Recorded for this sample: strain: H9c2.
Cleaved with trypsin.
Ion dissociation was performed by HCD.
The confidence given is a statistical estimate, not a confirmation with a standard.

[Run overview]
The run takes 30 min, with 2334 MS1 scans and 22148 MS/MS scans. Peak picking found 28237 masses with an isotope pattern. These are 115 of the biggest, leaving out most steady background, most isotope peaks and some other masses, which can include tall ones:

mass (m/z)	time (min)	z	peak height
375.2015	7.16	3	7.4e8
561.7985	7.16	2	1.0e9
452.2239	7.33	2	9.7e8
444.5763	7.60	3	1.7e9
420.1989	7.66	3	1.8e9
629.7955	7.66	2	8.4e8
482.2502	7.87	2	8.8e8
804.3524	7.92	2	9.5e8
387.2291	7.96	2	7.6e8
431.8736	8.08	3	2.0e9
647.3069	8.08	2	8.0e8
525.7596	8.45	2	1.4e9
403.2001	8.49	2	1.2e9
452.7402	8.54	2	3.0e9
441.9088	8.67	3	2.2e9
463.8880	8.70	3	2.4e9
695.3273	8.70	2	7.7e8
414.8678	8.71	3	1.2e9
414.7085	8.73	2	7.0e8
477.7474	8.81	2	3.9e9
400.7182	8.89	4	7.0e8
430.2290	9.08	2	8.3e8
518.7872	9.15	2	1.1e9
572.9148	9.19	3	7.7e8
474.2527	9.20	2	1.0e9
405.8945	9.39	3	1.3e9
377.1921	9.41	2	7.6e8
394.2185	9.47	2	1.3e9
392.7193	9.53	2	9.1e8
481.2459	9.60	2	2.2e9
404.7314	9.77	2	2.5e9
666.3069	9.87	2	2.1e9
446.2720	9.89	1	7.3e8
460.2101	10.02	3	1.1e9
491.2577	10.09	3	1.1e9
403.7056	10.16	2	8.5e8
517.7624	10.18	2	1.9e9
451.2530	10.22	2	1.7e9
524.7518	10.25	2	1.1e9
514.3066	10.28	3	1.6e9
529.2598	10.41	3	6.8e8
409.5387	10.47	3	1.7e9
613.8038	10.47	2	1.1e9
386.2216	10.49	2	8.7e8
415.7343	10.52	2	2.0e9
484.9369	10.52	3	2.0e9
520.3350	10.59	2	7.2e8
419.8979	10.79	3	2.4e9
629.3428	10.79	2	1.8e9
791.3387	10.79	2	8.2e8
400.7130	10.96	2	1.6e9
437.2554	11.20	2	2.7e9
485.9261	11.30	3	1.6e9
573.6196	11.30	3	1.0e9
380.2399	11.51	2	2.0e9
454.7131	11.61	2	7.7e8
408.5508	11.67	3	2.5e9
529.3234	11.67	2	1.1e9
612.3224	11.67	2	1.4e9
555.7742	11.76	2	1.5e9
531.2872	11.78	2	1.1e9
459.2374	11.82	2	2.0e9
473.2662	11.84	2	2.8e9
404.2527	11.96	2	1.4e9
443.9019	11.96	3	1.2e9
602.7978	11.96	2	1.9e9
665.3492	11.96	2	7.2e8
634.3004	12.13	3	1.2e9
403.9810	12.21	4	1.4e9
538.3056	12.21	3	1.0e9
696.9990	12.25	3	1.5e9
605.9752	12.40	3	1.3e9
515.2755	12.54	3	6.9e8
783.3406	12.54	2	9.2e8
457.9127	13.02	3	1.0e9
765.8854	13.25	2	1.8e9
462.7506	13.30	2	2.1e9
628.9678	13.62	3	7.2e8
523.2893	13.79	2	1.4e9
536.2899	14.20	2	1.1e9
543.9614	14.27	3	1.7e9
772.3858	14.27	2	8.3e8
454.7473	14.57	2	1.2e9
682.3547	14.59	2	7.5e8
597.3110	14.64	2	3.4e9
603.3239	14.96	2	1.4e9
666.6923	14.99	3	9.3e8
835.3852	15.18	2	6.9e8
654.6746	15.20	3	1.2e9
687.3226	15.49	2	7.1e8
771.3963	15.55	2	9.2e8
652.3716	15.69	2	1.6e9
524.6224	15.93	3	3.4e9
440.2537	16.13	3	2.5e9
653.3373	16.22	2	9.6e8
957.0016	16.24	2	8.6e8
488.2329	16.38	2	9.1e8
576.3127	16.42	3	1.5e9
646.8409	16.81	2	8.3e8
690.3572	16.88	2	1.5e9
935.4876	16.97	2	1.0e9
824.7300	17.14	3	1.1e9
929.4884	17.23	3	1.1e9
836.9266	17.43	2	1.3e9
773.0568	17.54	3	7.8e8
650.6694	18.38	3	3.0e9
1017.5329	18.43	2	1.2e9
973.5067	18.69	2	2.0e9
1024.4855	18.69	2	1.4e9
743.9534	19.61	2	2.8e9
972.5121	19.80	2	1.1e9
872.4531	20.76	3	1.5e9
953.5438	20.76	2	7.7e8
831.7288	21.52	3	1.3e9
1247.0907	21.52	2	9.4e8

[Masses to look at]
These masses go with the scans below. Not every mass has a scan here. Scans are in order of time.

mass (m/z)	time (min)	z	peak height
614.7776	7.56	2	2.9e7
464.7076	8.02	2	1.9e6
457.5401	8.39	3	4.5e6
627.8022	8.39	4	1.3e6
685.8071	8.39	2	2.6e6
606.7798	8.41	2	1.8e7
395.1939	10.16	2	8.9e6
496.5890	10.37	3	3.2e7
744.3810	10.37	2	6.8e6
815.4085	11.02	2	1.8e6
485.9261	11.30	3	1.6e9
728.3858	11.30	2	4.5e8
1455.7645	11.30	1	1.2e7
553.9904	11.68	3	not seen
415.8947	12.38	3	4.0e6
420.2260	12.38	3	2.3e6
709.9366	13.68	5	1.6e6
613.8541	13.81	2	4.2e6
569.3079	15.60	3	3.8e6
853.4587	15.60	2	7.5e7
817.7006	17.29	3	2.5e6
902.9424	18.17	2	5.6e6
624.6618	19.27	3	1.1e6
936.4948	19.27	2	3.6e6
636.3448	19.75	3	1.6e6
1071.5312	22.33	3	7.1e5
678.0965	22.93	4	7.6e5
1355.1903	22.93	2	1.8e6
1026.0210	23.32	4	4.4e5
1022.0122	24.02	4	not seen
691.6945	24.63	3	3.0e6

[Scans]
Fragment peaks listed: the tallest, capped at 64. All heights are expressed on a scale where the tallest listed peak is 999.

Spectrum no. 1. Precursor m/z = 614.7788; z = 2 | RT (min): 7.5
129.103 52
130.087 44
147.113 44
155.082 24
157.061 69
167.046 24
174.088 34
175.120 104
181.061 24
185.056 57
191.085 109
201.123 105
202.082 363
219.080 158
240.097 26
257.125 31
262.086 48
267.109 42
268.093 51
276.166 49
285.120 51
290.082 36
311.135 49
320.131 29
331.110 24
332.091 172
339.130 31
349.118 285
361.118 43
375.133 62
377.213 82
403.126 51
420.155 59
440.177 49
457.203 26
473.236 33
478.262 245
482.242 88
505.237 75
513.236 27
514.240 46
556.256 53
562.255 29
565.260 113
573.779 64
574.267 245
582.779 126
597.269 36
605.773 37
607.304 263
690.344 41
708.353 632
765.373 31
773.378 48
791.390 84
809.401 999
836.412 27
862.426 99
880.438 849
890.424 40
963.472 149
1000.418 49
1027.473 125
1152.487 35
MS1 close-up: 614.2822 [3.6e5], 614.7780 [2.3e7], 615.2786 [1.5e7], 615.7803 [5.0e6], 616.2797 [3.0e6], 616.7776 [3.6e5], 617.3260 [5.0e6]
Explained peaks:
  175.120 y1 +R
  276.166 y2 +T
  377.213 y3 +T
  478.262 y4 +T
  607.304 y5 +E
  708.353 y6 +T
  809.401 y7 +T
  880.438 y8 +A
  1027.473 y9 +M[Oxidation]
  514.240 y9++
  202.082 b2 +SN
  349.118 b3 +M[Oxidation]
  420.155 b4 +A
  690.344 y6-H2O
  791.390 y7-H2O
  862.426 y8-H2O
  963.472 y9-CH4SO
  482.242 y9-CH4SO++
  505.237 y9-H2O++
  562.255 y10-H2O++
  185.056 b2-NH3
  285.120 b3-CH4SO
  331.110 b3-H2O
  332.091 b3-NH3
  403.126 b4-NH3
  457.203 b5-CH4SO
  174.088 a2
  582.779 precursor-CH4SO++
  605.773 precursor-H2O++
  191.085 internal M[Oxidation]A-CO
  219.080 internal M[Oxidation]A
  262.086 internal NM[Oxidation]
Candidates:
1. SNM[Oxidation]ATTETTTR, confident, 99%

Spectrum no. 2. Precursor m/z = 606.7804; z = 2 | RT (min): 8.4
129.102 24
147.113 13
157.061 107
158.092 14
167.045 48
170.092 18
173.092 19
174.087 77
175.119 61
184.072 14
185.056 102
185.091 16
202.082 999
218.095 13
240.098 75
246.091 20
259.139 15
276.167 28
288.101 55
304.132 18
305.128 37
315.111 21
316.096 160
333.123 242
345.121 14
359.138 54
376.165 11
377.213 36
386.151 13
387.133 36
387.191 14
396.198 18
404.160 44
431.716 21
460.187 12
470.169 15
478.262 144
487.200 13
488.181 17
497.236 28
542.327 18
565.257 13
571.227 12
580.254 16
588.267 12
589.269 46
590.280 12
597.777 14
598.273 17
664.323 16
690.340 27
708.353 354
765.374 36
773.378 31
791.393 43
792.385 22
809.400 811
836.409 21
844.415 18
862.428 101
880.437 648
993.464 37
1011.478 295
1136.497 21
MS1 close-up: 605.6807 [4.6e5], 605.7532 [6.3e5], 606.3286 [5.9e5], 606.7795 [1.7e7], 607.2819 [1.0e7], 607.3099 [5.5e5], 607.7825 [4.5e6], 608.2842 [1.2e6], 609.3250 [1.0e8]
Relative to scan 1, the neutral mass is about 16.00 Da lighter. Shared peaks include scan 1's b2, y1, y2, y3, y4, y6, y7 and y8. Shifted by that mass: scan 1's b3 to 333.123, b4 to 404.160, y9 to 1011.478.
Explained peaks:
  175.119 y1 +R
  276.167 y2 +T
  377.213 y3 +T
  478.262 y4 +T
  708.353 y6 +TE
  809.400 y7 +T
  880.437 y8 +A
  1011.478 y9 +M
  202.082 b2 +SN
  333.123 b3 +M
  404.160 b4 +A
  158.092 y1-NH3
  259.139 y2-NH3
  590.280 y5-NH3
  690.340 y6-H2O
  791.393 y7-H2O
  396.198 y7-H2O++
  862.428 y8-H2O
  431.716 y8-H2O++
  993.464 y9-H2O
  497.236 y9-H2O++
  184.072 b2-H2O
  185.056 b2-NH3
  315.111 b3-H2O
  316.096 b3-NH3
  386.151 b4-H2O
  387.133 b4-NH3
  487.200 b5-H2O
  488.181 b5-NH3
  174.087 a2
  305.128 a3
  376.165 a4
  597.777 precursor-H2O++
  173.092 internal AT
  218.095 internal NM-CO
  246.091 internal NM
  304.132 internal MAT
  598.273 precursor-H2O++ isotope
Candidates:
1. SNMATTETTTR, confident, 99%

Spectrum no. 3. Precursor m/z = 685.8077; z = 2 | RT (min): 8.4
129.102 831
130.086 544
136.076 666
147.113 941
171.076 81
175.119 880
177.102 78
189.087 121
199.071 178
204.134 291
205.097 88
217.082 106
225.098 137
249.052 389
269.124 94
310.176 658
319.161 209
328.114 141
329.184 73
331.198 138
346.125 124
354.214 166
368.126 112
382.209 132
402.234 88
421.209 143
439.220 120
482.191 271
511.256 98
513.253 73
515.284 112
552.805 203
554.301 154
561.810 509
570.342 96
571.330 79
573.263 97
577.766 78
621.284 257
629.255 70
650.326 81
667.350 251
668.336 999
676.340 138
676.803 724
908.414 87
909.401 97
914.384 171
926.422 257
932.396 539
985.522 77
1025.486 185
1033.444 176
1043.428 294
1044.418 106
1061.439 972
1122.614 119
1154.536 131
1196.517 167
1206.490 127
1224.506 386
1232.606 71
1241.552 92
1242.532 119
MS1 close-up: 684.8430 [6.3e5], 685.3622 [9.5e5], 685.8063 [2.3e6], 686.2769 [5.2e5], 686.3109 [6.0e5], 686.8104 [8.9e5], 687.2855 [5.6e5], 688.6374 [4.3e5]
Explained peaks:
  147.113 y1 +K
  310.176 y2 +Y
  439.220 y3 +E
  926.422 y7
  1025.486 y8 +V
  513.253 y8++
  1154.536 y9 +E
  577.766 y9++
  1241.552 y10 +S
  621.284 y10++
  217.082 b2 +ES
  346.125 b3 +E
  932.396 b8
  1061.439 b9 +E
  1224.506 b10 +Y
  129.102 y1-H2O
  130.086 y1-NH3
  421.209 y3-H2O
  908.414 y7-H2O
  909.401 y7-NH3
  199.071 b2-H2O
  328.114 b3-H2O
  914.384 b8-H2O
  1043.428 b9-H2O
  1044.418 b9-NH3
  1206.490 b10-H2O
  189.087 a2
  1033.444 a9
  676.803 precursor-H2O++
  136.076 imm Y
Candidates:
1. ESEVSREDEYK, confident, 99%

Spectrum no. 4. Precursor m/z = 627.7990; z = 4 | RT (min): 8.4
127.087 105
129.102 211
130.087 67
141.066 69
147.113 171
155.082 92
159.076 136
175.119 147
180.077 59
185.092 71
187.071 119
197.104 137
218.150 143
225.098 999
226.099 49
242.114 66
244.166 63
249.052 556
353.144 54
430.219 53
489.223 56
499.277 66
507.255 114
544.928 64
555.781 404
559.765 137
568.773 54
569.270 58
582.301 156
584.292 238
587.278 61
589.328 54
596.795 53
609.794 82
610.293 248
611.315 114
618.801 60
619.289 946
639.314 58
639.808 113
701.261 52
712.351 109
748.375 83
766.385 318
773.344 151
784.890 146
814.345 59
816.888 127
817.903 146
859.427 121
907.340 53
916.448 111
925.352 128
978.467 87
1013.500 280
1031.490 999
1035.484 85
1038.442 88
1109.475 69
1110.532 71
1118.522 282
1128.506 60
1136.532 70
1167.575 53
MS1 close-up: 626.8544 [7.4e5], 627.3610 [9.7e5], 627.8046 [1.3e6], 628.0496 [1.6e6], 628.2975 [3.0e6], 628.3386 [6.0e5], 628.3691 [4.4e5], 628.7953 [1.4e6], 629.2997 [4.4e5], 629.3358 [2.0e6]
Explained peaks:
  175.119 y1 +R
  859.427 y8
  430.219 y8++
  916.448 y9 +G
  1013.500 y10 +P
  507.255 y10++
  555.781 y11++ +P
  1167.575 y12 +G
  584.292 y12++
  712.351 y15++ +GAQ
  187.071 b2 +GE
  587.278 b6
  773.344 b8 +GE
  639.314 y13-H2O++
  639.808 y13-NH3++
  569.270 b6-H2O
  159.076 a2
  242.114 internal PGS
Candidates:
1. GETGNKGEPGSAGAQGPPGPSGEEGKR, probable, 90%

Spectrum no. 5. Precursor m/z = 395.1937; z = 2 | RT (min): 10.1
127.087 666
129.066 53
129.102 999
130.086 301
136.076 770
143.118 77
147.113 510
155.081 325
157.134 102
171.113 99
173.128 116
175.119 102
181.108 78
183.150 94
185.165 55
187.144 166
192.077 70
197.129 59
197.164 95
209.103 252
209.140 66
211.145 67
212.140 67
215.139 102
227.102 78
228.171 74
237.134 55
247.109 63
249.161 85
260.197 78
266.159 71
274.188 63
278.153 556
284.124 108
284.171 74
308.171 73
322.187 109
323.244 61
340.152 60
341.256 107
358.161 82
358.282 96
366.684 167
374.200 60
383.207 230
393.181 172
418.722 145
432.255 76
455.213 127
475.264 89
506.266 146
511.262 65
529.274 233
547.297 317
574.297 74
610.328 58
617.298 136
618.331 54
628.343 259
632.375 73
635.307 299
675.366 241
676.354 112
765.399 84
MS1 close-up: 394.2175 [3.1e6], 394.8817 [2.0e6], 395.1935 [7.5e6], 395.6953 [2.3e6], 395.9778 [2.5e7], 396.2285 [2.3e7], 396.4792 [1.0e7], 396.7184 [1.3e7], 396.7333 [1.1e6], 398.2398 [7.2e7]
Explained peaks:
  147.113 y1 +K
  278.153 y2 +M
  393.181 y3 +D
  506.266 y4 +I
  635.307 y5 +E
  366.684 y6++ +P
  155.081 b2 +GP
  284.124 b3 +E
  129.102 y1-H2O
  130.086 y1-NH3
  617.298 y5-H2O
  127.087 a2
  340.152 internal EID-H2O
  358.161 internal EID
  455.213 internal PEID
Candidates:
1. GPEIDMK, confident, 99%
Another precursor seems to contribute: KVIQYLAHVASSHK (4+), giving b2 228.171, y2 284.171, b3 341.256, y5 529.274, y6 628.343, b5 632.375, y7 765.399

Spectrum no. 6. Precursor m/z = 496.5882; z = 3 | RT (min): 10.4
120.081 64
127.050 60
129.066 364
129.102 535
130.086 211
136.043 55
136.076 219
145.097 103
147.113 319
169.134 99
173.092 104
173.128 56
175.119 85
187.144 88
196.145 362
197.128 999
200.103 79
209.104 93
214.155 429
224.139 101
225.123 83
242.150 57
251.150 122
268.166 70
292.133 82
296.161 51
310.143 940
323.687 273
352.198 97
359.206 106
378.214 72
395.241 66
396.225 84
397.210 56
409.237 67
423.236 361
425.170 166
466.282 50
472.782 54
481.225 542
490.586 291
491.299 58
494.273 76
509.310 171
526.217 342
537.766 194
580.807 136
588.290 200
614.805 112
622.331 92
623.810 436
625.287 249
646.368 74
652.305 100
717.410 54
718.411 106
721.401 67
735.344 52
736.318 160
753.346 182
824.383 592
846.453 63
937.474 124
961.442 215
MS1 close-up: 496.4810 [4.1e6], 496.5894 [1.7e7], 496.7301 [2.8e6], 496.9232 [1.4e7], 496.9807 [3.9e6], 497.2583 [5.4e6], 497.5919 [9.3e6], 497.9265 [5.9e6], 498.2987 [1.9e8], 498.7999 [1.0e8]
Explained peaks:
  147.113 y1 +K
  310.143 y2 +M[Dioxidation]
  425.170 y3 +D
  526.217 y4 +T
  625.287 y5 +V
  753.346 y6 +Q
  824.383 y7 +A
  961.442 y8 +H
  481.225 y8++
  537.766 y9++ +L
  588.290 y10++ +T
  623.810 y11++ +A
  242.150 b2 +QI
  129.102 y1-H2O
  130.086 y1-NH3
  292.133 y2-H2O
  736.318 y6-NH3
  614.805 y11-H2O++
  224.139 b2-H2O
  225.123 b2-NH3
  296.161 b3-NH3
  396.225 b4-H2O
  397.210 b4-NH3
  509.310 b5-H2O
  646.368 b6-H2O
  323.687 b6-H2O++
  717.410 b7-H2O
  359.206 b7-H2O++
  846.453 b8-NH3
  423.236 b8-H2O++
  580.807 b11-H2O++
  214.155 a2
  490.586 precursor-H2O+++
  145.097 internal AT-CO
  173.092 internal AT
  200.103 internal AQ
  209.104 internal HA
  251.150 internal LH
  352.198 internal TLH
Candidates:
1. QIATLHAQVTDM[Dioxidation]K, probable, 90%

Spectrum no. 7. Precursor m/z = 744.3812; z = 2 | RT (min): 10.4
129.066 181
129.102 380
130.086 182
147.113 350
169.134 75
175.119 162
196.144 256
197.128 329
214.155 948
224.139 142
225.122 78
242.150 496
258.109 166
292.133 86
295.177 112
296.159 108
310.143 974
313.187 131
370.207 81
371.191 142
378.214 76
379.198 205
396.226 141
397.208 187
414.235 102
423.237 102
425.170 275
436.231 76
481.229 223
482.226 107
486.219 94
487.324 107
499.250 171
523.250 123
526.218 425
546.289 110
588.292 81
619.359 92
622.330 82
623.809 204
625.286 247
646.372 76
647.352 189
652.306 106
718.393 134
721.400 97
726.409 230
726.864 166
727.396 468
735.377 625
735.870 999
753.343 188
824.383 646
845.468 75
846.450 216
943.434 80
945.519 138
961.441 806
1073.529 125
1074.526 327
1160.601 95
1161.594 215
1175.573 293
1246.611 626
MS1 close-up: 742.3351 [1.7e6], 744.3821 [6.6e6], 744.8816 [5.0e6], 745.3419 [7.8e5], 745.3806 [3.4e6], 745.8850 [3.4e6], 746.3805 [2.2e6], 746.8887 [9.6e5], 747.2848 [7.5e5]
The same neutral mass as scan 6, in a different charge state and at about the same time. Shared peaks include scan 6's y4, y5, y6, y7, y8, y8++, y10++ and y11++.
Explained peaks:
  147.113 y1 +K
  310.143 y2 +M[Dioxidation]
  425.170 y3 +D
  526.218 y4 +T
  625.286 y5 +V
  753.343 y6 +Q
  824.383 y7 +A
  961.441 y8 +H
  481.229 y8++
  1074.526 y9 +L
  1175.573 y10 +T
  588.292 y10++
  1246.611 y11 +A
  623.809 y11++
  242.150 b2 +QI
  313.187 b3 +A
  414.235 b4 +T
  129.102 y1-H2O
  130.086 y1-NH3
  292.133 y2-H2O
  943.434 y8-H2O
  224.139 b2-H2O
  225.122 b2-NH3
  295.177 b3-H2O
  296.159 b3-NH3
  396.226 b4-H2O
  397.208 b4-NH3
  646.372 b6-H2O
  647.352 b6-NH3
  718.393 b7-NH3
  845.468 b8-H2O
  846.450 b8-NH3
  423.237 b8-H2O++
  945.519 b9-NH3
  1160.601 b11-H2O
  1161.594 b11-NH3
  214.155 a2
  735.377 precursor-H2O++
  735.870 precursor-NH3++
  436.231 internal HAQV
Candidates:
1. QIATLHAQVTDM[Dioxidation]K, probable, 90%

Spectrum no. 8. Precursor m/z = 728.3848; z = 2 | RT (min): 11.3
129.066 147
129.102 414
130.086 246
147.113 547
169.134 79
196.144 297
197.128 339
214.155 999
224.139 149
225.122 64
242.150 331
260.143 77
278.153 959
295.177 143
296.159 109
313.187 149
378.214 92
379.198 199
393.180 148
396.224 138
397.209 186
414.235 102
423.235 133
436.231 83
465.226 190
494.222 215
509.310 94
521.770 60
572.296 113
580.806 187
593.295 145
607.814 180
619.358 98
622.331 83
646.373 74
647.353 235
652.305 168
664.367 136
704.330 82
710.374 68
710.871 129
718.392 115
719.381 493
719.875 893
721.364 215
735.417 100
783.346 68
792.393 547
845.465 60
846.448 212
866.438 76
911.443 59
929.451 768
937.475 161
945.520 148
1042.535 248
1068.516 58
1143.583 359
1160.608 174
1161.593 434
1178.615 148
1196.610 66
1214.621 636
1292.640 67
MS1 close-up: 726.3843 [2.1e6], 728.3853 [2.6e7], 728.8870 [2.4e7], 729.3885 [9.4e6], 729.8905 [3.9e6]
Compared with scan 6, this peptide measures about 31.99 Da lighter. Shared peaks include scan 6's b2 and y1. Moved by the same mass: that scan's y2 to 278.153, y3 to 393.180, y5 to 593.295, y7 to 792.393, y8 to 929.451.
Explained peaks:
  147.113 y1 +K
  278.153 y2 +M
  393.180 y3 +D
  593.295 y5 +VT
  792.393 y7 +AQ
  929.451 y8 +H
  465.226 y8++
  1042.535 y9 +L
  521.770 y9++
  1143.583 y10 +T
  572.296 y10++
  1214.621 y11 +A
  607.814 y11++
  242.150 b2 +QI
  313.187 b3 +A
  414.235 b4 +T
  735.417 b7 +LHA
  1178.615 b11
  129.102 y1-H2O
  130.086 y1-NH3
  260.143 y2-H2O
  704.330 y6-NH3
  911.443 y8-H2O
  1196.610 y11-H2O
  224.139 b2-H2O
  225.122 b2-NH3
  295.177 b3-H2O
  296.159 b3-NH3
  396.224 b4-H2O
  397.209 b4-NH3
  509.310 b5-H2O
  646.373 b6-H2O
  647.353 b6-NH3
  718.392 b7-NH3
  845.465 b8-H2O
  846.448 b8-NH3
  423.235 b8-H2O++
  945.520 b9-NH3
  1160.608 b11-H2O
  1161.593 b11-NH3
  580.806 b11-H2O++
  1292.640 b12-NH3
  214.155 a2
  719.381 precursor-H2O++
  719.875 precursor-NH3++
  436.231 internal HAQV
Candidates:
1. QIATLHAQVTDMK, confident, 99%

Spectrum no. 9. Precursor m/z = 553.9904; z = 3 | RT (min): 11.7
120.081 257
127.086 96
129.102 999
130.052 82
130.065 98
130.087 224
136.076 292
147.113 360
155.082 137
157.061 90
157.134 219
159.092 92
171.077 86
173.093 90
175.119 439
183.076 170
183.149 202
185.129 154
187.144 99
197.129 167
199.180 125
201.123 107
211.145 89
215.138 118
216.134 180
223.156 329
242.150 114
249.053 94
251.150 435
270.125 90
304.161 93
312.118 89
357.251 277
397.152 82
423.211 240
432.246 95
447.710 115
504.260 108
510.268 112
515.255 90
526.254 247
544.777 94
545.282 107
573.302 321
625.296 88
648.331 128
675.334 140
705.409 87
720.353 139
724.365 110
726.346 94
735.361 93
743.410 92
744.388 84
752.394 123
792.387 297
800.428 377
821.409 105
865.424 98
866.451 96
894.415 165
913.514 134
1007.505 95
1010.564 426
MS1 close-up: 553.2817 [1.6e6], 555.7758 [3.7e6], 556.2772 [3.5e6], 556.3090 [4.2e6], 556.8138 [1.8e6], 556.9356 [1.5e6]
Explained peaks:
  175.119 y1 +R
  573.302 y5
  743.410 y7 +GL
  800.428 y8 +G
  913.514 y9 +L
  1010.564 y10 +P
  705.409 y14++
  251.150 b2 +HL
  223.156 a2
Candidates:
1. HLLASKPLGGLPETAR, probable, 90%

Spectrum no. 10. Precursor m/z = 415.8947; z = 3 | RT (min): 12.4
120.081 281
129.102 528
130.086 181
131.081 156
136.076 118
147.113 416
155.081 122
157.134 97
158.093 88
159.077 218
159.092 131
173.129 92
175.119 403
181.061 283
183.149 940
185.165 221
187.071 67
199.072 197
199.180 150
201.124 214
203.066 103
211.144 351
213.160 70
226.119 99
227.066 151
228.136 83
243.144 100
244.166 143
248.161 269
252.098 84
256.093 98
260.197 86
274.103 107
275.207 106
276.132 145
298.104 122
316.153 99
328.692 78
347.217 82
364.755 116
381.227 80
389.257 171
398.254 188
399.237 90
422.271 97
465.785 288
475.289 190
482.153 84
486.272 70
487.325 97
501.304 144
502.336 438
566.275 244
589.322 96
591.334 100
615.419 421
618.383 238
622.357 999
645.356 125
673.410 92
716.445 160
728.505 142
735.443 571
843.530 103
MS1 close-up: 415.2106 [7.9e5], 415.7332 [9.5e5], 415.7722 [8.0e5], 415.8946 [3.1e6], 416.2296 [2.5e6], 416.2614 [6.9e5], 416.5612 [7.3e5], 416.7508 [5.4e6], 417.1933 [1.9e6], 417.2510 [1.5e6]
Explained peaks:
  147.113 y1 +K
  275.207 y2 +K
  502.336 y4 +LN
  615.419 y5 +L
  728.505 y6 +L
  364.755 y6++
  843.530 y7 +D
  422.271 y7++
  465.785 y8++ +S
  501.304 y9++ +A
  129.102 y1-H2O
  130.086 y1-NH3
  227.066 b2-H2O
  298.104 b3-H2O
  256.093 internal DAS-H2O
  274.103 internal DAS
  316.153 internal SDL
Candidates:
1. EDASDLLLNKK, confident, 99%

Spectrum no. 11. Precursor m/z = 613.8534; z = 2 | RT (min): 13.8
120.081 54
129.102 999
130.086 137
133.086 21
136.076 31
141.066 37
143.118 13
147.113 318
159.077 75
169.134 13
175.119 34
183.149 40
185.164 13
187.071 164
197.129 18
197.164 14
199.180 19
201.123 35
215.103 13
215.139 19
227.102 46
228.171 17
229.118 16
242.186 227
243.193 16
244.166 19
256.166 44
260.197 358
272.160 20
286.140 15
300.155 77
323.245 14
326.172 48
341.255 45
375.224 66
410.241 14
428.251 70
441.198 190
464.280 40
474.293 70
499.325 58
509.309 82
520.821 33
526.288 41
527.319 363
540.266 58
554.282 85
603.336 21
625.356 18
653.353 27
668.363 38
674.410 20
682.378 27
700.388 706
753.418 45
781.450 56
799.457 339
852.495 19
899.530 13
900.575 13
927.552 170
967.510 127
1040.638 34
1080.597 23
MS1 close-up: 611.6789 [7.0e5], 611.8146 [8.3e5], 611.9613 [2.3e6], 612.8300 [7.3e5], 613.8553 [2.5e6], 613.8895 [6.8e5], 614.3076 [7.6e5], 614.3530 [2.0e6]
Explained peaks:
  147.113 y1 +K
  260.197 y2 +I
  375.224 y3 +D
  474.293 y4 +V
  603.336 y5 +E
  700.388 y6 +P
  799.457 y7 +V
  927.552 y8 +K
  464.280 y8++
  1040.638 y9 +I
  520.821 y9++
  187.071 b2 +GE
  300.155 b3 +I
  428.251 b4 +K
  527.319 b5 +V
  753.418 b7 +PE
  967.510 b9 +VD
  1080.597 b10 +I
  129.102 y1-H2O
  130.086 y1-NH3
  242.186 y2-H2O
  682.378 y6-H2O
  781.450 y7-H2O
  410.241 b4-H2O
  509.309 b5-H2O
  159.077 a2
  272.160 a3
  499.325 a5
  169.134 internal VP-CO
  197.129 internal VP
  201.123 internal EV-CO
  215.103 internal VD
  227.102 internal PE
  228.171 internal KV
  229.118 internal EV
  326.172 internal VPE
  341.255 internal IKV
  441.198 internal PEVD
  554.282 internal PEVDI
Candidates:
1. GEIKVPEVDIK, confident, 99%

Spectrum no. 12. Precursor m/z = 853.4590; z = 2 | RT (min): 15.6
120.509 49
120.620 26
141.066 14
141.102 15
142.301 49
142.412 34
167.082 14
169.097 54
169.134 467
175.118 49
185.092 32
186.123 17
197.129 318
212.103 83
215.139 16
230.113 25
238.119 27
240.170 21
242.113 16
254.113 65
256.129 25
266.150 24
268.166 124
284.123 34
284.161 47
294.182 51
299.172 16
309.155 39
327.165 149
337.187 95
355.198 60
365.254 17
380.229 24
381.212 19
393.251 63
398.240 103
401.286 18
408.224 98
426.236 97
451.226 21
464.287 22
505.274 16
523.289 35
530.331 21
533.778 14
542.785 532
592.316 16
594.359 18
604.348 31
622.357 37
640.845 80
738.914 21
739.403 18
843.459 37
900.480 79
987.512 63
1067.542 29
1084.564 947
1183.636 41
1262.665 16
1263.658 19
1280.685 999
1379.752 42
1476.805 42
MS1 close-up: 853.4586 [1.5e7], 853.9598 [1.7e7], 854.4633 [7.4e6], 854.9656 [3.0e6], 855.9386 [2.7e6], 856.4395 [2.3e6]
Explained peaks:
  175.118 y1 +R
  401.286 y3 +LL
  530.331 y4 +E
  843.459 y7 +PSE
  900.480 y8 +G
  987.512 y9 +S
  1084.564 y10 +P
  542.785 y10++
  1183.636 y11 +V
  592.316 y11++
  1280.685 y12 +P
  640.845 y12++
  1379.752 y13 +V
  1476.805 y14 +P
  738.914 y14++
  230.113 b3 +ASA
  327.165 b4 +P
  426.236 b5 +V
  523.289 b6 +P
  622.357 b7 +V
  1067.542 y10-NH3
  533.778 y10-H2O++
  1262.665 y12-H2O
  1263.658 y12-NH3
  141.066 b2-H2O
  212.103 b3-H2O
  309.155 b4-H2O
  408.224 b5-H2O
  505.274 b6-H2O
  604.348 b7-H2O
  299.172 a4
  398.240 a5
  594.359 a7
  141.102 internal AP-CO
  167.082 internal PS-H2O
  169.097 internal AP
  169.134 internal PV-CO
  185.092 internal PS
  197.129 internal PV
  238.119 internal SAP-H2O
  242.113 internal PSG
  256.129 internal SAP
  266.150 internal VPS-H2O
  268.166 internal APV
  284.161 internal VPS
  294.182 internal PVP
  355.198 internal SAPV
  381.212 internal PVPS
  393.251 internal PVPV
Candidates:
1. ASAPVPVPSGPSEELLR, confident, 99%

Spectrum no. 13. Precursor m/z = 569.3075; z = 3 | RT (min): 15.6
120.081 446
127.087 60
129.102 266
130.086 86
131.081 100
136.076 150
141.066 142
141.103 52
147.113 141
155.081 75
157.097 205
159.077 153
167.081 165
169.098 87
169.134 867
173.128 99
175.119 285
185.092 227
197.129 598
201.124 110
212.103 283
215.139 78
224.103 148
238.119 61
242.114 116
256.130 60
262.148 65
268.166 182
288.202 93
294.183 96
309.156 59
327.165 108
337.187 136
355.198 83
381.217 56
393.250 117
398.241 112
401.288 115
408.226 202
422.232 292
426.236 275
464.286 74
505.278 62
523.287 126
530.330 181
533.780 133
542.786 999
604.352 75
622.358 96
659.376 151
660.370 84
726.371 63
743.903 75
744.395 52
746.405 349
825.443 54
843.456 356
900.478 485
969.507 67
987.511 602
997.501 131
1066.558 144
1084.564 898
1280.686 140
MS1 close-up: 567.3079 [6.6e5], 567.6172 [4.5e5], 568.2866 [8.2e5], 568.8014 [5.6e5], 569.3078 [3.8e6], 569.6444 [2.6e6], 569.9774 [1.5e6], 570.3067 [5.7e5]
The same neutral mass as scan 12, at another charge and at about the same time. Shared peaks include scan 12's y3, y4, y7, y8, y9, y10, y10++ and y12.
Explained peaks:
  175.119 y1 +R
  288.202 y2 +L
  401.288 y3 +L
  530.330 y4 +E
  659.376 y5 +E
  746.405 y6 +S
  843.456 y7 +P
  422.232 y7++
  900.478 y8 +G
  987.511 y9 +S
  1084.564 y10 +P
  542.786 y10++
  1280.686 y12 +PV
  159.077 b2 +AS
  327.165 b4 +AP
  426.236 b5 +V
  523.287 b6 +P
  622.358 b7 +V
  825.443 y7-H2O
  969.507 y9-H2O
  1066.558 y10-H2O
  533.780 y10-H2O++
  141.066 b2-H2O
  212.103 b3-H2O
  309.156 b4-H2O
  408.226 b5-H2O
  505.278 b6-H2O
  604.352 b7-H2O
  131.081 a2
  398.241 a5
  127.087 internal GP-CO
  141.103 internal AP-CO
  155.081 internal GP
  157.097 internal PS-CO
  167.081 internal PS-H2O
  169.098 internal AP
  169.134 internal PV-CO
  185.092 internal PS
  197.129 internal PV
  224.103 internal PSG-H2O
  238.119 internal SAP-H2O
  242.114 internal PSG
  256.130 internal SAP
  268.166 internal APV
  294.183 internal PVP
  355.198 internal SAPV
  381.217 internal PVPS
  393.250 internal PVPV
Candidates:
1. ASAPVPVPSGPSEELLR, confident, 99%

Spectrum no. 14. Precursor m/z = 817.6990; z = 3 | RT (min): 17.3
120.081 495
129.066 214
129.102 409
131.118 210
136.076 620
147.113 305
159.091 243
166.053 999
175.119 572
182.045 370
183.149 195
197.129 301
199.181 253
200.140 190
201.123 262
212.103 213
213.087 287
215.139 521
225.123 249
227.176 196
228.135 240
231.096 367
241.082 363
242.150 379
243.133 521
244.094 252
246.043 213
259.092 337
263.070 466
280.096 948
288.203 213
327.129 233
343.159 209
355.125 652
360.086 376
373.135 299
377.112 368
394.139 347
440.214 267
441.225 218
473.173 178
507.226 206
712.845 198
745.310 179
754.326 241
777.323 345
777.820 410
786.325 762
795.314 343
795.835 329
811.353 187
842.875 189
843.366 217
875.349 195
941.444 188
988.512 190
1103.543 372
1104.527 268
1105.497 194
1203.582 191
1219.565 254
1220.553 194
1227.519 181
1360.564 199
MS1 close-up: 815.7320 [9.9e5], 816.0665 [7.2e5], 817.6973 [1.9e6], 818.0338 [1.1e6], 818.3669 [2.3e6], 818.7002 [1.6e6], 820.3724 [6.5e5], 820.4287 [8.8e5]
Explained peaks: -
Candidates: none found

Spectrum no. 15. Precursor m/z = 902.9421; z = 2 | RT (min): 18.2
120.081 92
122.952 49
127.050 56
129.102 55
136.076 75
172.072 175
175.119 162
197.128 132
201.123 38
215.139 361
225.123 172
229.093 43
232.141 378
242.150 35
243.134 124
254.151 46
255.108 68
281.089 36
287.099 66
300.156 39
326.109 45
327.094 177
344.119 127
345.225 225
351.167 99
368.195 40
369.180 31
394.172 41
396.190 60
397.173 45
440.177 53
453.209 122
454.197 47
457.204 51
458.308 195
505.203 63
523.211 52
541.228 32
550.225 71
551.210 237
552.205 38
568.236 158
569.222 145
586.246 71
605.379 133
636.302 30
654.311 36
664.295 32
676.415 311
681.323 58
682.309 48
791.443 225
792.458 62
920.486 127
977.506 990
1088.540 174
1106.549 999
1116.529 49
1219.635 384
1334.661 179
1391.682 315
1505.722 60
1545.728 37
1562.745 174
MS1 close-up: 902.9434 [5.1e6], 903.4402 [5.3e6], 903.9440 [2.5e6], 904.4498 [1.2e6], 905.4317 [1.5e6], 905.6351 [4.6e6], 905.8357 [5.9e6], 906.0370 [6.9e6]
Explained peaks:
  175.119 y1 +R
  232.141 y2 +G
  345.225 y3 +L
  458.308 y4 +L
  605.379 y5 +F
  676.415 y6 +A
  791.443 y7 +D
  920.486 y8 +E
  977.506 y9 +G
  1106.549 y10 +E
  1219.635 y11 +I
  1334.661 y12 +D
  1391.682 y13 +G
  1505.722 y14 +N
  1562.745 y15 +G
  243.134 b2 +EL
  300.156 b3 +G
  586.246 b6 +NGD
  1088.540 y10-H2O
  1545.728 y15-NH3
  225.123 b2-H2O
  396.190 b4-H2O
  397.173 b4-NH3
  453.209 b5-H2O
  454.197 b5-NH3
  568.236 b6-H2O
  569.222 b6-NH3
  681.323 b7-H2O
  682.309 b7-NH3
  215.139 a2
  172.072 internal GN
  229.093 internal GNG
  287.099 internal NGD
  344.119 internal GNGD
  120.081 imm F
Candidates:
1. ELGNGDIEGEDAFLLGR, confident, 99%

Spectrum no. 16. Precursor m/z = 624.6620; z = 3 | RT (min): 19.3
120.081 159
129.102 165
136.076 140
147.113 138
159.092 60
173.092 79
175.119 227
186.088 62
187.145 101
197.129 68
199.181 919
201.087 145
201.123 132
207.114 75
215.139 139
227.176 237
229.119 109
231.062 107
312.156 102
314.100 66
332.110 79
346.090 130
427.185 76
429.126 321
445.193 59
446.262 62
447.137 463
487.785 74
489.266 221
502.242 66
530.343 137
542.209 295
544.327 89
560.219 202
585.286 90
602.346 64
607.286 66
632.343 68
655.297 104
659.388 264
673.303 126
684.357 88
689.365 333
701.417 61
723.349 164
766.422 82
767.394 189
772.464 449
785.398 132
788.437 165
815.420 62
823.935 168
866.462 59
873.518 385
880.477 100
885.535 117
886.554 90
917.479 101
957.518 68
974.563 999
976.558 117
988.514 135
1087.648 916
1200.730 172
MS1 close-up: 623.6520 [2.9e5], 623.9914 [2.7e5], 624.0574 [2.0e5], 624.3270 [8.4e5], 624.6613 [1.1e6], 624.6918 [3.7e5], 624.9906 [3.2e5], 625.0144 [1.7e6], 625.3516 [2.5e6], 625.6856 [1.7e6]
Explained peaks:
  147.113 y1 +K
  446.262 y4 +DAL
  632.343 y5 +W
  689.365 y6 +G
  788.437 y7 +V
  917.479 y8 +E
  988.514 y9 +A
  585.286 b6
  684.357 b7 +V
  785.398 b8 +T
  129.102 y1-H2O
  767.394 b8-H2O
  866.462 b9-H2O
  159.092 imm W
Candidates:
1. TPSLGEVTVAEVGWDALK, probable, 90%

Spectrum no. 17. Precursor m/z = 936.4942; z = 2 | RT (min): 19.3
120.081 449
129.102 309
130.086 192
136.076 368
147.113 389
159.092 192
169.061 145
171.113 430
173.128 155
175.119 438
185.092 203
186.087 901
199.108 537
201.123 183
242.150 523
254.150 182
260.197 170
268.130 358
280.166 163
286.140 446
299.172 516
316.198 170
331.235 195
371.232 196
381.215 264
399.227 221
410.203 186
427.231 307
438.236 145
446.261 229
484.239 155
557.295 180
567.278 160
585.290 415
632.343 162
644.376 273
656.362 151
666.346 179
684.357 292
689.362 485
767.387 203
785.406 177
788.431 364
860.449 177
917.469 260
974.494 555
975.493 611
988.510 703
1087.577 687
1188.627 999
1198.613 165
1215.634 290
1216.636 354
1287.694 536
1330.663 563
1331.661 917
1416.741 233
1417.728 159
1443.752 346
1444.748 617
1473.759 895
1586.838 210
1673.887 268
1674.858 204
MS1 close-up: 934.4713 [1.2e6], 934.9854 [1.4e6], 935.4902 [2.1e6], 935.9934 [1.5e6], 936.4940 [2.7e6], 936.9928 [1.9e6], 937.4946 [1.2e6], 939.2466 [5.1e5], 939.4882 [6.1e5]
Same neutral mass as scan 16, in a different charge state and at about the same time. Recurring here: that scan's b8, y1, y4, y5, y6, y7, y8 and y9.
Explained peaks:
  147.113 y1 +K
  260.197 y2 +L
  331.235 y3 +A
  446.261 y4 +D
  632.343 y5 +W
  689.362 y6 +G
  788.431 y7 +V
  917.469 y8 +E
  988.510 y9 +A
  1087.577 y10 +V
  1188.627 y11 +T
  1287.694 y12 +V
  1416.741 y13 +E
  1473.759 y14 +G
  1586.838 y15 +L
  1673.887 y16 +S
  199.108 b2 +TP
  286.140 b3 +S
  399.227 b4 +L
  585.290 b6 +GE
  684.357 b7 +V
  785.406 b8 +T
  129.102 y1-H2O
  130.086 y1-NH3
  268.130 b3-H2O
  381.215 b4-H2O
  438.236 b5-H2O
  567.278 b6-H2O
  666.346 b7-H2O
  767.387 b8-H2O
  171.113 a2
  371.232 a4
  557.295 a6
  656.362 a7
  173.128 internal SL-CO
  185.092 internal PS
  201.123 internal SL
  484.239 internal PSLGE
  159.092 imm W
Candidates:
1. TPSLGEVTVAEVGWDALK, confident, 99%
Another precursor seems to contribute: ANLQIDQINTDLNLER (2+), giving y1 175.119, b2 186.087, b3 299.172, b4 427.231, y5 644.376, y7 860.449, y8 974.494, y10 1215.634, y11 1330.663, y12 1443.752

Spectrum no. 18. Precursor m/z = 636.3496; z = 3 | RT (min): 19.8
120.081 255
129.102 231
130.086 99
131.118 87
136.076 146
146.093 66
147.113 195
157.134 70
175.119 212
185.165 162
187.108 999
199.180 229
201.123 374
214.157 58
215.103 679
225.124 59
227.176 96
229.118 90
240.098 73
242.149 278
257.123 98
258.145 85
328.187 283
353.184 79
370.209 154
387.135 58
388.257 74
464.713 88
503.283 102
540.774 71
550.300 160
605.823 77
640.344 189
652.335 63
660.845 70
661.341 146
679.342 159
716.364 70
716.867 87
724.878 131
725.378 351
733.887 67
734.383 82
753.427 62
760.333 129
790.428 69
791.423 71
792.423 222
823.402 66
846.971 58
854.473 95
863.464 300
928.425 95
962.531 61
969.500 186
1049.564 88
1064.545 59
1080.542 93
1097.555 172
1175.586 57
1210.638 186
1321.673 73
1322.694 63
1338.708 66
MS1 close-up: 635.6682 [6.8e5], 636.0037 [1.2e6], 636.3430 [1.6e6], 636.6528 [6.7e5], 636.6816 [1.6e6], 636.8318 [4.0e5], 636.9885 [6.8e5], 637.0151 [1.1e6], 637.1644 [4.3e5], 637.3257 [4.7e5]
Explained peaks:
  147.113 y1 +K
  388.257 y3 +LQ
  503.283 y4 +D
  640.344 y5 +H
  753.427 y6 +L
  854.473 y7 +T
  969.500 y8 +D
  1097.555 y9 +Q
  1210.638 y10 +L
  605.823 y10++
  1338.708 y11 +Q
  733.887 y12++ +Q
  790.428 y13++ +I
  846.971 y14++ +I
  215.103 b2 +DV
  328.187 b3 +I
  129.102 y1-H2O
  130.086 y1-NH3
  258.145 y2-NH3
  1080.542 y9-NH3
  540.774 y9-NH3++
  1321.673 y11-NH3
  660.845 y11-H2O++
  661.341 y11-NH3++
  724.878 y12-H2O++
  725.378 y12-NH3++
  187.108 a2
  199.180 internal II-CO
  201.123 internal DL-CO
  214.157 internal IQ-CO
  227.176 internal II
  229.118 internal DL
  242.149 internal IQ
  257.123 internal QQ
  370.209 internal IQQ
  734.383 y12++ isotope
Candidates:
1. DVIIQQLQDTLHDLQK, confident, 99%
Another precursor seems to contribute: QM[Oxidation]QLENVSVALEFLDR (3+), giving y1 175.119, y4 550.300, y5 679.342, b6 760.333, y6 792.423, y7 863.464, y8 962.531, y9 1049.564

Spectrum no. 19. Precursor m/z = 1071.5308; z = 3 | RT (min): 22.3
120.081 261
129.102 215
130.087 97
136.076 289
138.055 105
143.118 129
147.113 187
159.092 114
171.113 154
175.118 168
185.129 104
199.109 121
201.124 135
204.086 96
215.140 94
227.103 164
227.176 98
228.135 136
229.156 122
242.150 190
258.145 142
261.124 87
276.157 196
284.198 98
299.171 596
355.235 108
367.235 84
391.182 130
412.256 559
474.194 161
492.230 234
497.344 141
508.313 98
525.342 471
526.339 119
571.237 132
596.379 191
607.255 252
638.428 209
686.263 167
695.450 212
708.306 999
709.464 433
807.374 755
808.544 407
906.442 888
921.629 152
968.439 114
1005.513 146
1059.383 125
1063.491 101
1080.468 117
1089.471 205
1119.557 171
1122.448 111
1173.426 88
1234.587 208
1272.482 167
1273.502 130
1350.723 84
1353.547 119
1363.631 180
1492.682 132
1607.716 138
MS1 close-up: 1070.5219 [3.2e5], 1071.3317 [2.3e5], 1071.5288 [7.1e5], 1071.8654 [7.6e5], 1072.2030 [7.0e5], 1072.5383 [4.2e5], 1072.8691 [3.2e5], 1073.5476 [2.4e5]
Explained peaks:
  147.113 y1 +K
  276.157 y2 +E
  391.182 y3 +D
  492.230 y4 +T
  607.255 y5 +D
  708.306 y6 +T
  807.374 y7 +V
  906.442 y8 +V
  1005.513 y9 +V
  1119.557 y10 +N
  1234.587 y11 +D
  1363.631 y12 +E
  1492.682 y13 +E
  1607.716 y14 +D
  1089.471 y19++
  171.113 b2 +GL
  299.171 b3 +Q
  412.256 b4 +L
  525.342 b5 +I
  638.428 b6 +L
  709.464 b7 +A
  808.544 b8 +V
  921.629 b9 +L
  129.102 y1-H2O
  130.087 y1-NH3
  258.145 y2-H2O
  1080.468 y19-H2O++
  508.313 b5-NH3
  143.118 a2
  497.344 a5
  185.129 internal LA
  199.109 internal PE-CO
  201.124 internal VT
  227.103 internal PE
  227.176 internal LI
  228.135 internal LN
  242.150 internal LQ
  284.198 internal LAV
  355.235 internal LQL
  571.237 internal PETNE
  686.263 internal PETNED
Candidates:
1. GLQLILAVLNPETNEDEEDNVVVTDTDEK, confident, 99%

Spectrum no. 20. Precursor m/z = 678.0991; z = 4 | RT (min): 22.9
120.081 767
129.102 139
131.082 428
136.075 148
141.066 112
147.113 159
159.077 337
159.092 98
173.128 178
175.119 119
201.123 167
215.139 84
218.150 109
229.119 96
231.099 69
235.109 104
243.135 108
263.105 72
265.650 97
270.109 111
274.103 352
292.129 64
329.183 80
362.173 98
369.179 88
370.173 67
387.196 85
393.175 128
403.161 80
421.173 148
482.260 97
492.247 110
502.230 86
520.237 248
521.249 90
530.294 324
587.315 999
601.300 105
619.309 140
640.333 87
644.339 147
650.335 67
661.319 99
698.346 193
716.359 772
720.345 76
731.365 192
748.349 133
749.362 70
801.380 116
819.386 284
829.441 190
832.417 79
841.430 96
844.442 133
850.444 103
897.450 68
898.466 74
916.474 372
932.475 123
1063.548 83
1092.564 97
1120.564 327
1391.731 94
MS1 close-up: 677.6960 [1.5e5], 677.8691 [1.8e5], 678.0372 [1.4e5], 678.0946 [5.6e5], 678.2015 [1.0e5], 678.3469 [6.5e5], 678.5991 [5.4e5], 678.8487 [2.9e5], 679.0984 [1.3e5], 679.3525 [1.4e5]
Explained peaks:
  147.113 y1 +K
  218.150 y2 +A
  530.294 y5 +PSQ
  265.650 y5++
  587.315 y6 +G
  716.359 y7 +E
  829.441 y8 +I
  916.474 y9 +S
  1063.548 y10 +F
  1120.564 y11 +G
  1391.731 y14 +GTL
  159.077 b2 +SA
  274.103 b3 +D
  421.173 b4 +F
  520.237 b5 +V
  619.309 b6 +V
  748.349 b7 +E
  819.386 b8 +A
  932.475 b9 +I
  129.102 y1-H2O
  201.123 y2-NH3
  329.183 y3-NH3
  698.346 y7-H2O
  898.466 y9-H2O
  141.066 b2-H2O
  403.161 b4-H2O
  502.230 b5-H2O
  601.300 b6-H2O
  801.380 b8-H2O
  131.082 a2
  393.175 a4
  492.247 a5
  215.139 internal TL
  229.119 internal VE
  231.099 internal TE
  235.109 internal FS
  243.135 internal IE
  263.105 internal DF
  292.129 internal GFS
  362.173 internal DFV
  370.173 internal GPSQ
  120.081 imm F
Candidates:
1. SADFVVEAIGTEVGTLGFSIEGPSQAK, confident, 99%
Another precursor seems to contribute: DGHNLISLLEVLSGDSLPR (3+), giving y1 175.119, y6 644.339, y7 731.365, b8 850.444, b10 1092.564

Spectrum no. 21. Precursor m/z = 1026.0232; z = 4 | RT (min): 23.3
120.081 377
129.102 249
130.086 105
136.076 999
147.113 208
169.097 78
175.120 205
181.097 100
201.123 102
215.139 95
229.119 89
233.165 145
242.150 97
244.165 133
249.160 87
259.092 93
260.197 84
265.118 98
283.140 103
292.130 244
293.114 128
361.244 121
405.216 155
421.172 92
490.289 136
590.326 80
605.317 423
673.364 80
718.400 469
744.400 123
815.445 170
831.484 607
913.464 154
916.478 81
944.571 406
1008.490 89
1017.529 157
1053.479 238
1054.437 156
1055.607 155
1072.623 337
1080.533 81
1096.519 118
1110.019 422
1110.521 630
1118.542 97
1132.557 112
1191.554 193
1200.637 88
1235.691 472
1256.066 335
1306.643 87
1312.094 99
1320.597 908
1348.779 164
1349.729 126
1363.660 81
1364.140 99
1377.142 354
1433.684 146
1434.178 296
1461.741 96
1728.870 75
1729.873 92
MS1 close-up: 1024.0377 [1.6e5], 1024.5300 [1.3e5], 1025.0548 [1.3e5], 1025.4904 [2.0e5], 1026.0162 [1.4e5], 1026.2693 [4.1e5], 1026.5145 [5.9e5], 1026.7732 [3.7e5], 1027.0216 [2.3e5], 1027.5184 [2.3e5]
Explained peaks:
  147.113 y1 +K
  260.197 y2 +L
  361.244 y3 +T
  490.289 y4 +E
  605.317 y5 +D
  718.400 y6 +L
  831.484 y7 +L
  944.571 y8 +I
  1072.623 y9 +Q
  1235.691 y10 +Y
  1348.779 y11 +L
  293.114 b2 +YE
  421.172 b3 +Q
  1053.479 b17++
  1110.019 b18++ +I
  1191.554 b19++ +Y
  1256.066 b20++ +E
  1320.597 b21++ +E
  1377.142 b22++ +I
  1433.684 b23++ +L
  129.102 y1-H2O
  130.086 y1-NH3
  1055.607 y9-NH3
  1312.094 b21-NH3++
  265.118 a2
  201.123 internal VE-CO
  215.139 internal TL
  229.119 internal VE
  242.150 internal QI
  259.092 internal EE
  292.130 internal YQ
  405.216 internal LYQ
  120.081 imm F
  136.076 imm Y
  1110.521 b18++ isotope
  1434.178 b23++ isotope
Candidates:
1. YEQFIFADHTNM[Oxidation]IHVENIYEEILYQILLDETLK, probable, 90%

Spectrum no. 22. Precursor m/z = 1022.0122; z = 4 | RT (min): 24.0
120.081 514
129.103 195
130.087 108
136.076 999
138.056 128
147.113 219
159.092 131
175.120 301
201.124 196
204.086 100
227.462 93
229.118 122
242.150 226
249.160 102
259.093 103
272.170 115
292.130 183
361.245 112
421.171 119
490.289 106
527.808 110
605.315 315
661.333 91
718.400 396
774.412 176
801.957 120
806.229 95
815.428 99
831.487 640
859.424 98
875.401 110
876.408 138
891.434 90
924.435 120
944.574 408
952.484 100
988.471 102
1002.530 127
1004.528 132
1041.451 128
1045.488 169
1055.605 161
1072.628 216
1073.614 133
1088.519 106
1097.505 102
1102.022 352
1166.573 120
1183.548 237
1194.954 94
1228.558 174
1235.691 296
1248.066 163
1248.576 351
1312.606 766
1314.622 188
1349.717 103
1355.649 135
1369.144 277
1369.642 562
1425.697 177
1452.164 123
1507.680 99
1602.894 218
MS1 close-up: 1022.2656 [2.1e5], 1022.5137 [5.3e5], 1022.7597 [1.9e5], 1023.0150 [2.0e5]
Against scan 21, the neutral mass is about 16.04 Da lighter. Shared peaks include scan 21's y3, y4, y5, y6, y7, y8, y9 and y10. Moved by the same mass, divided by the ion's charge: that scan's b19++ to 1183.548, b20++ to 1248.066, b22++ to 1369.144.
Explained peaks:
  147.113 y1 +K
  361.245 y3 +TL
  490.289 y4 +E
  605.315 y5 +D
  718.400 y6 +L
  831.487 y7 +L
  944.574 y8 +I
  1072.628 y9 +Q
  1235.691 y10 +Y
  421.171 b3 +YEQ
  988.471 b16++
  1045.488 b17++ +N
  1102.022 b18++ +I
  1183.548 b19++ +Y
  1248.066 b20++ +E
  1312.606 b21++ +E
  875.401 b21+++
  1369.144 b22++ +I
  1425.697 b23++ +L
  129.103 y1-H2O
  130.087 y1-NH3
  1055.605 y9-NH3
  527.808 y9-H2O++
  201.124 internal VE-CO
  229.118 internal VE
  242.150 internal QI
  259.093 internal EE
  292.130 internal YQ
  120.081 imm F
  136.076 imm Y
  1248.576 b20++ isotope
  1369.642 b22++ isotope
Candidates:
1. YEQFIFADHTNMIHVENIYEEILYQILLDETLK, confident, 98%

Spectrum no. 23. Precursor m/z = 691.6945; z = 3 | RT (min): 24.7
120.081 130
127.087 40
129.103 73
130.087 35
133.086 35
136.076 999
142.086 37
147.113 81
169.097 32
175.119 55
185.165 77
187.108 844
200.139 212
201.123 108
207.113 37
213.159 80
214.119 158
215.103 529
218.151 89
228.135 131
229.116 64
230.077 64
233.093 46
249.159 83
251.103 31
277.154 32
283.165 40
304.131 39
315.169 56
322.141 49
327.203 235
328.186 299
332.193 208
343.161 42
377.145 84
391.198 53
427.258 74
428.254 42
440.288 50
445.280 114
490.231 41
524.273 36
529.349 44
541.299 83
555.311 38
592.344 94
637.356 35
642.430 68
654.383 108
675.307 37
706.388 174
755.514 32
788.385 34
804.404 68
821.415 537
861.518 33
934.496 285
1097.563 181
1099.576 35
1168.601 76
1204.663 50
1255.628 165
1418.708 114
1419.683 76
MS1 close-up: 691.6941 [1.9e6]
Explained peaks:
  147.113 y1 +K
  218.151 y2 +A
  332.193 y3 +N
  445.280 y4 +L
  592.344 y5 +F
  706.388 y6 +N
  821.415 y7 +D
  934.496 y8 +I
  1097.563 y9 +Y
  1168.601 y10 +A
  1255.628 y11 +S
  1418.708 y12 +Y
  215.103 b2 +DV
  328.186 b3 +L
  427.258 b4 +V
  541.299 b5 +N
  654.383 b6 +I
  129.103 y1-H2O
  130.087 y1-NH3
  200.139 y2-H2O
  201.123 y2-NH3
  315.169 y3-NH3
  428.254 y4-NH3
  524.273 b5-NH3
  637.356 b6-NH3
  187.108 a2
  185.165 internal VL-CO
  213.159 internal VL
  214.119 internal VN
  228.135 internal NI
  230.077 internal DN
  233.093 internal YS-H2O
  249.159 internal IY-CO
  251.103 internal YS
  277.154 internal IY
  304.131 internal YSA-H2O
  322.141 internal YSA
  327.203 internal LVN
  343.161 internal IDN
  377.145 internal DNF
  391.198 internal NIY
  440.288 internal LVNI
  490.231 internal IDNF
  120.081 imm F
  136.076 imm Y
Candidates:
1. DVLVNIYSAYIDNFLNAK selected as M+1, confident, 99%

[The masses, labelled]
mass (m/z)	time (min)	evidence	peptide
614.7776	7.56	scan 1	SNM[Oxidation]ATTETTTR
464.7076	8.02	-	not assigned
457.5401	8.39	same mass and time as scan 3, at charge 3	ESEVSREDEYK
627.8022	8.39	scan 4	GETGNKGEPGSAGAQGPPGPSGEEGKR
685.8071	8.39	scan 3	ESEVSREDEYK
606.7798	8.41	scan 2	SNMATTETTTR
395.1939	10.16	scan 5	GPEIDMK
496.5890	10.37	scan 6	QIATLHAQVTDM[Dioxidation]K
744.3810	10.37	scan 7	QIATLHAQVTDM[Dioxidation]K
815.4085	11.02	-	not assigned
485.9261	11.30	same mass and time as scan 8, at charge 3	QIATLHAQVTDMK
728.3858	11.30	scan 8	QIATLHAQVTDMK
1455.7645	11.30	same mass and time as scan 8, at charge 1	QIATLHAQVTDMK
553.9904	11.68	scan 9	HLLASKPLGGLPETAR
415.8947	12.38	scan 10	EDASDLLLNKK
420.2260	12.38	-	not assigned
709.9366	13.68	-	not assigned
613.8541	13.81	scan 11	GEIKVPEVDIK
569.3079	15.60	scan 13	ASAPVPVPSGPSEELLR
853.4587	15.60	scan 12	ASAPVPVPSGPSEELLR
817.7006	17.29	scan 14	not assigned
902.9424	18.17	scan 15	ELGNGDIEGEDAFLLGR
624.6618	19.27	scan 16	TPSLGEVTVAEVGWDALK
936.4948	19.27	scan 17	TPSLGEVTVAEVGWDALK
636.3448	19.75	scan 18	DVIIQQLQDTLHDLQK
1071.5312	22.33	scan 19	GLQLILAVLNPETNEDEEDNVVVTDTDEK
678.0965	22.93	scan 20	SADFVVEAIGTEVGTLGFSIEGPSQAK
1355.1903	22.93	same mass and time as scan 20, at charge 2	SADFVVEAIGTEVGTLGFSIEGPSQAK
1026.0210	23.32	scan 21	YEQFIFADHTNM[Oxidation]IHVENIYEEILYQILLDETLK
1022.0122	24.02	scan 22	YEQFIFADHTNMIHVENIYEEILYQILLDETLK
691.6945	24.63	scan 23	DVLVNIYSAYIDNFLNAK selected as M+1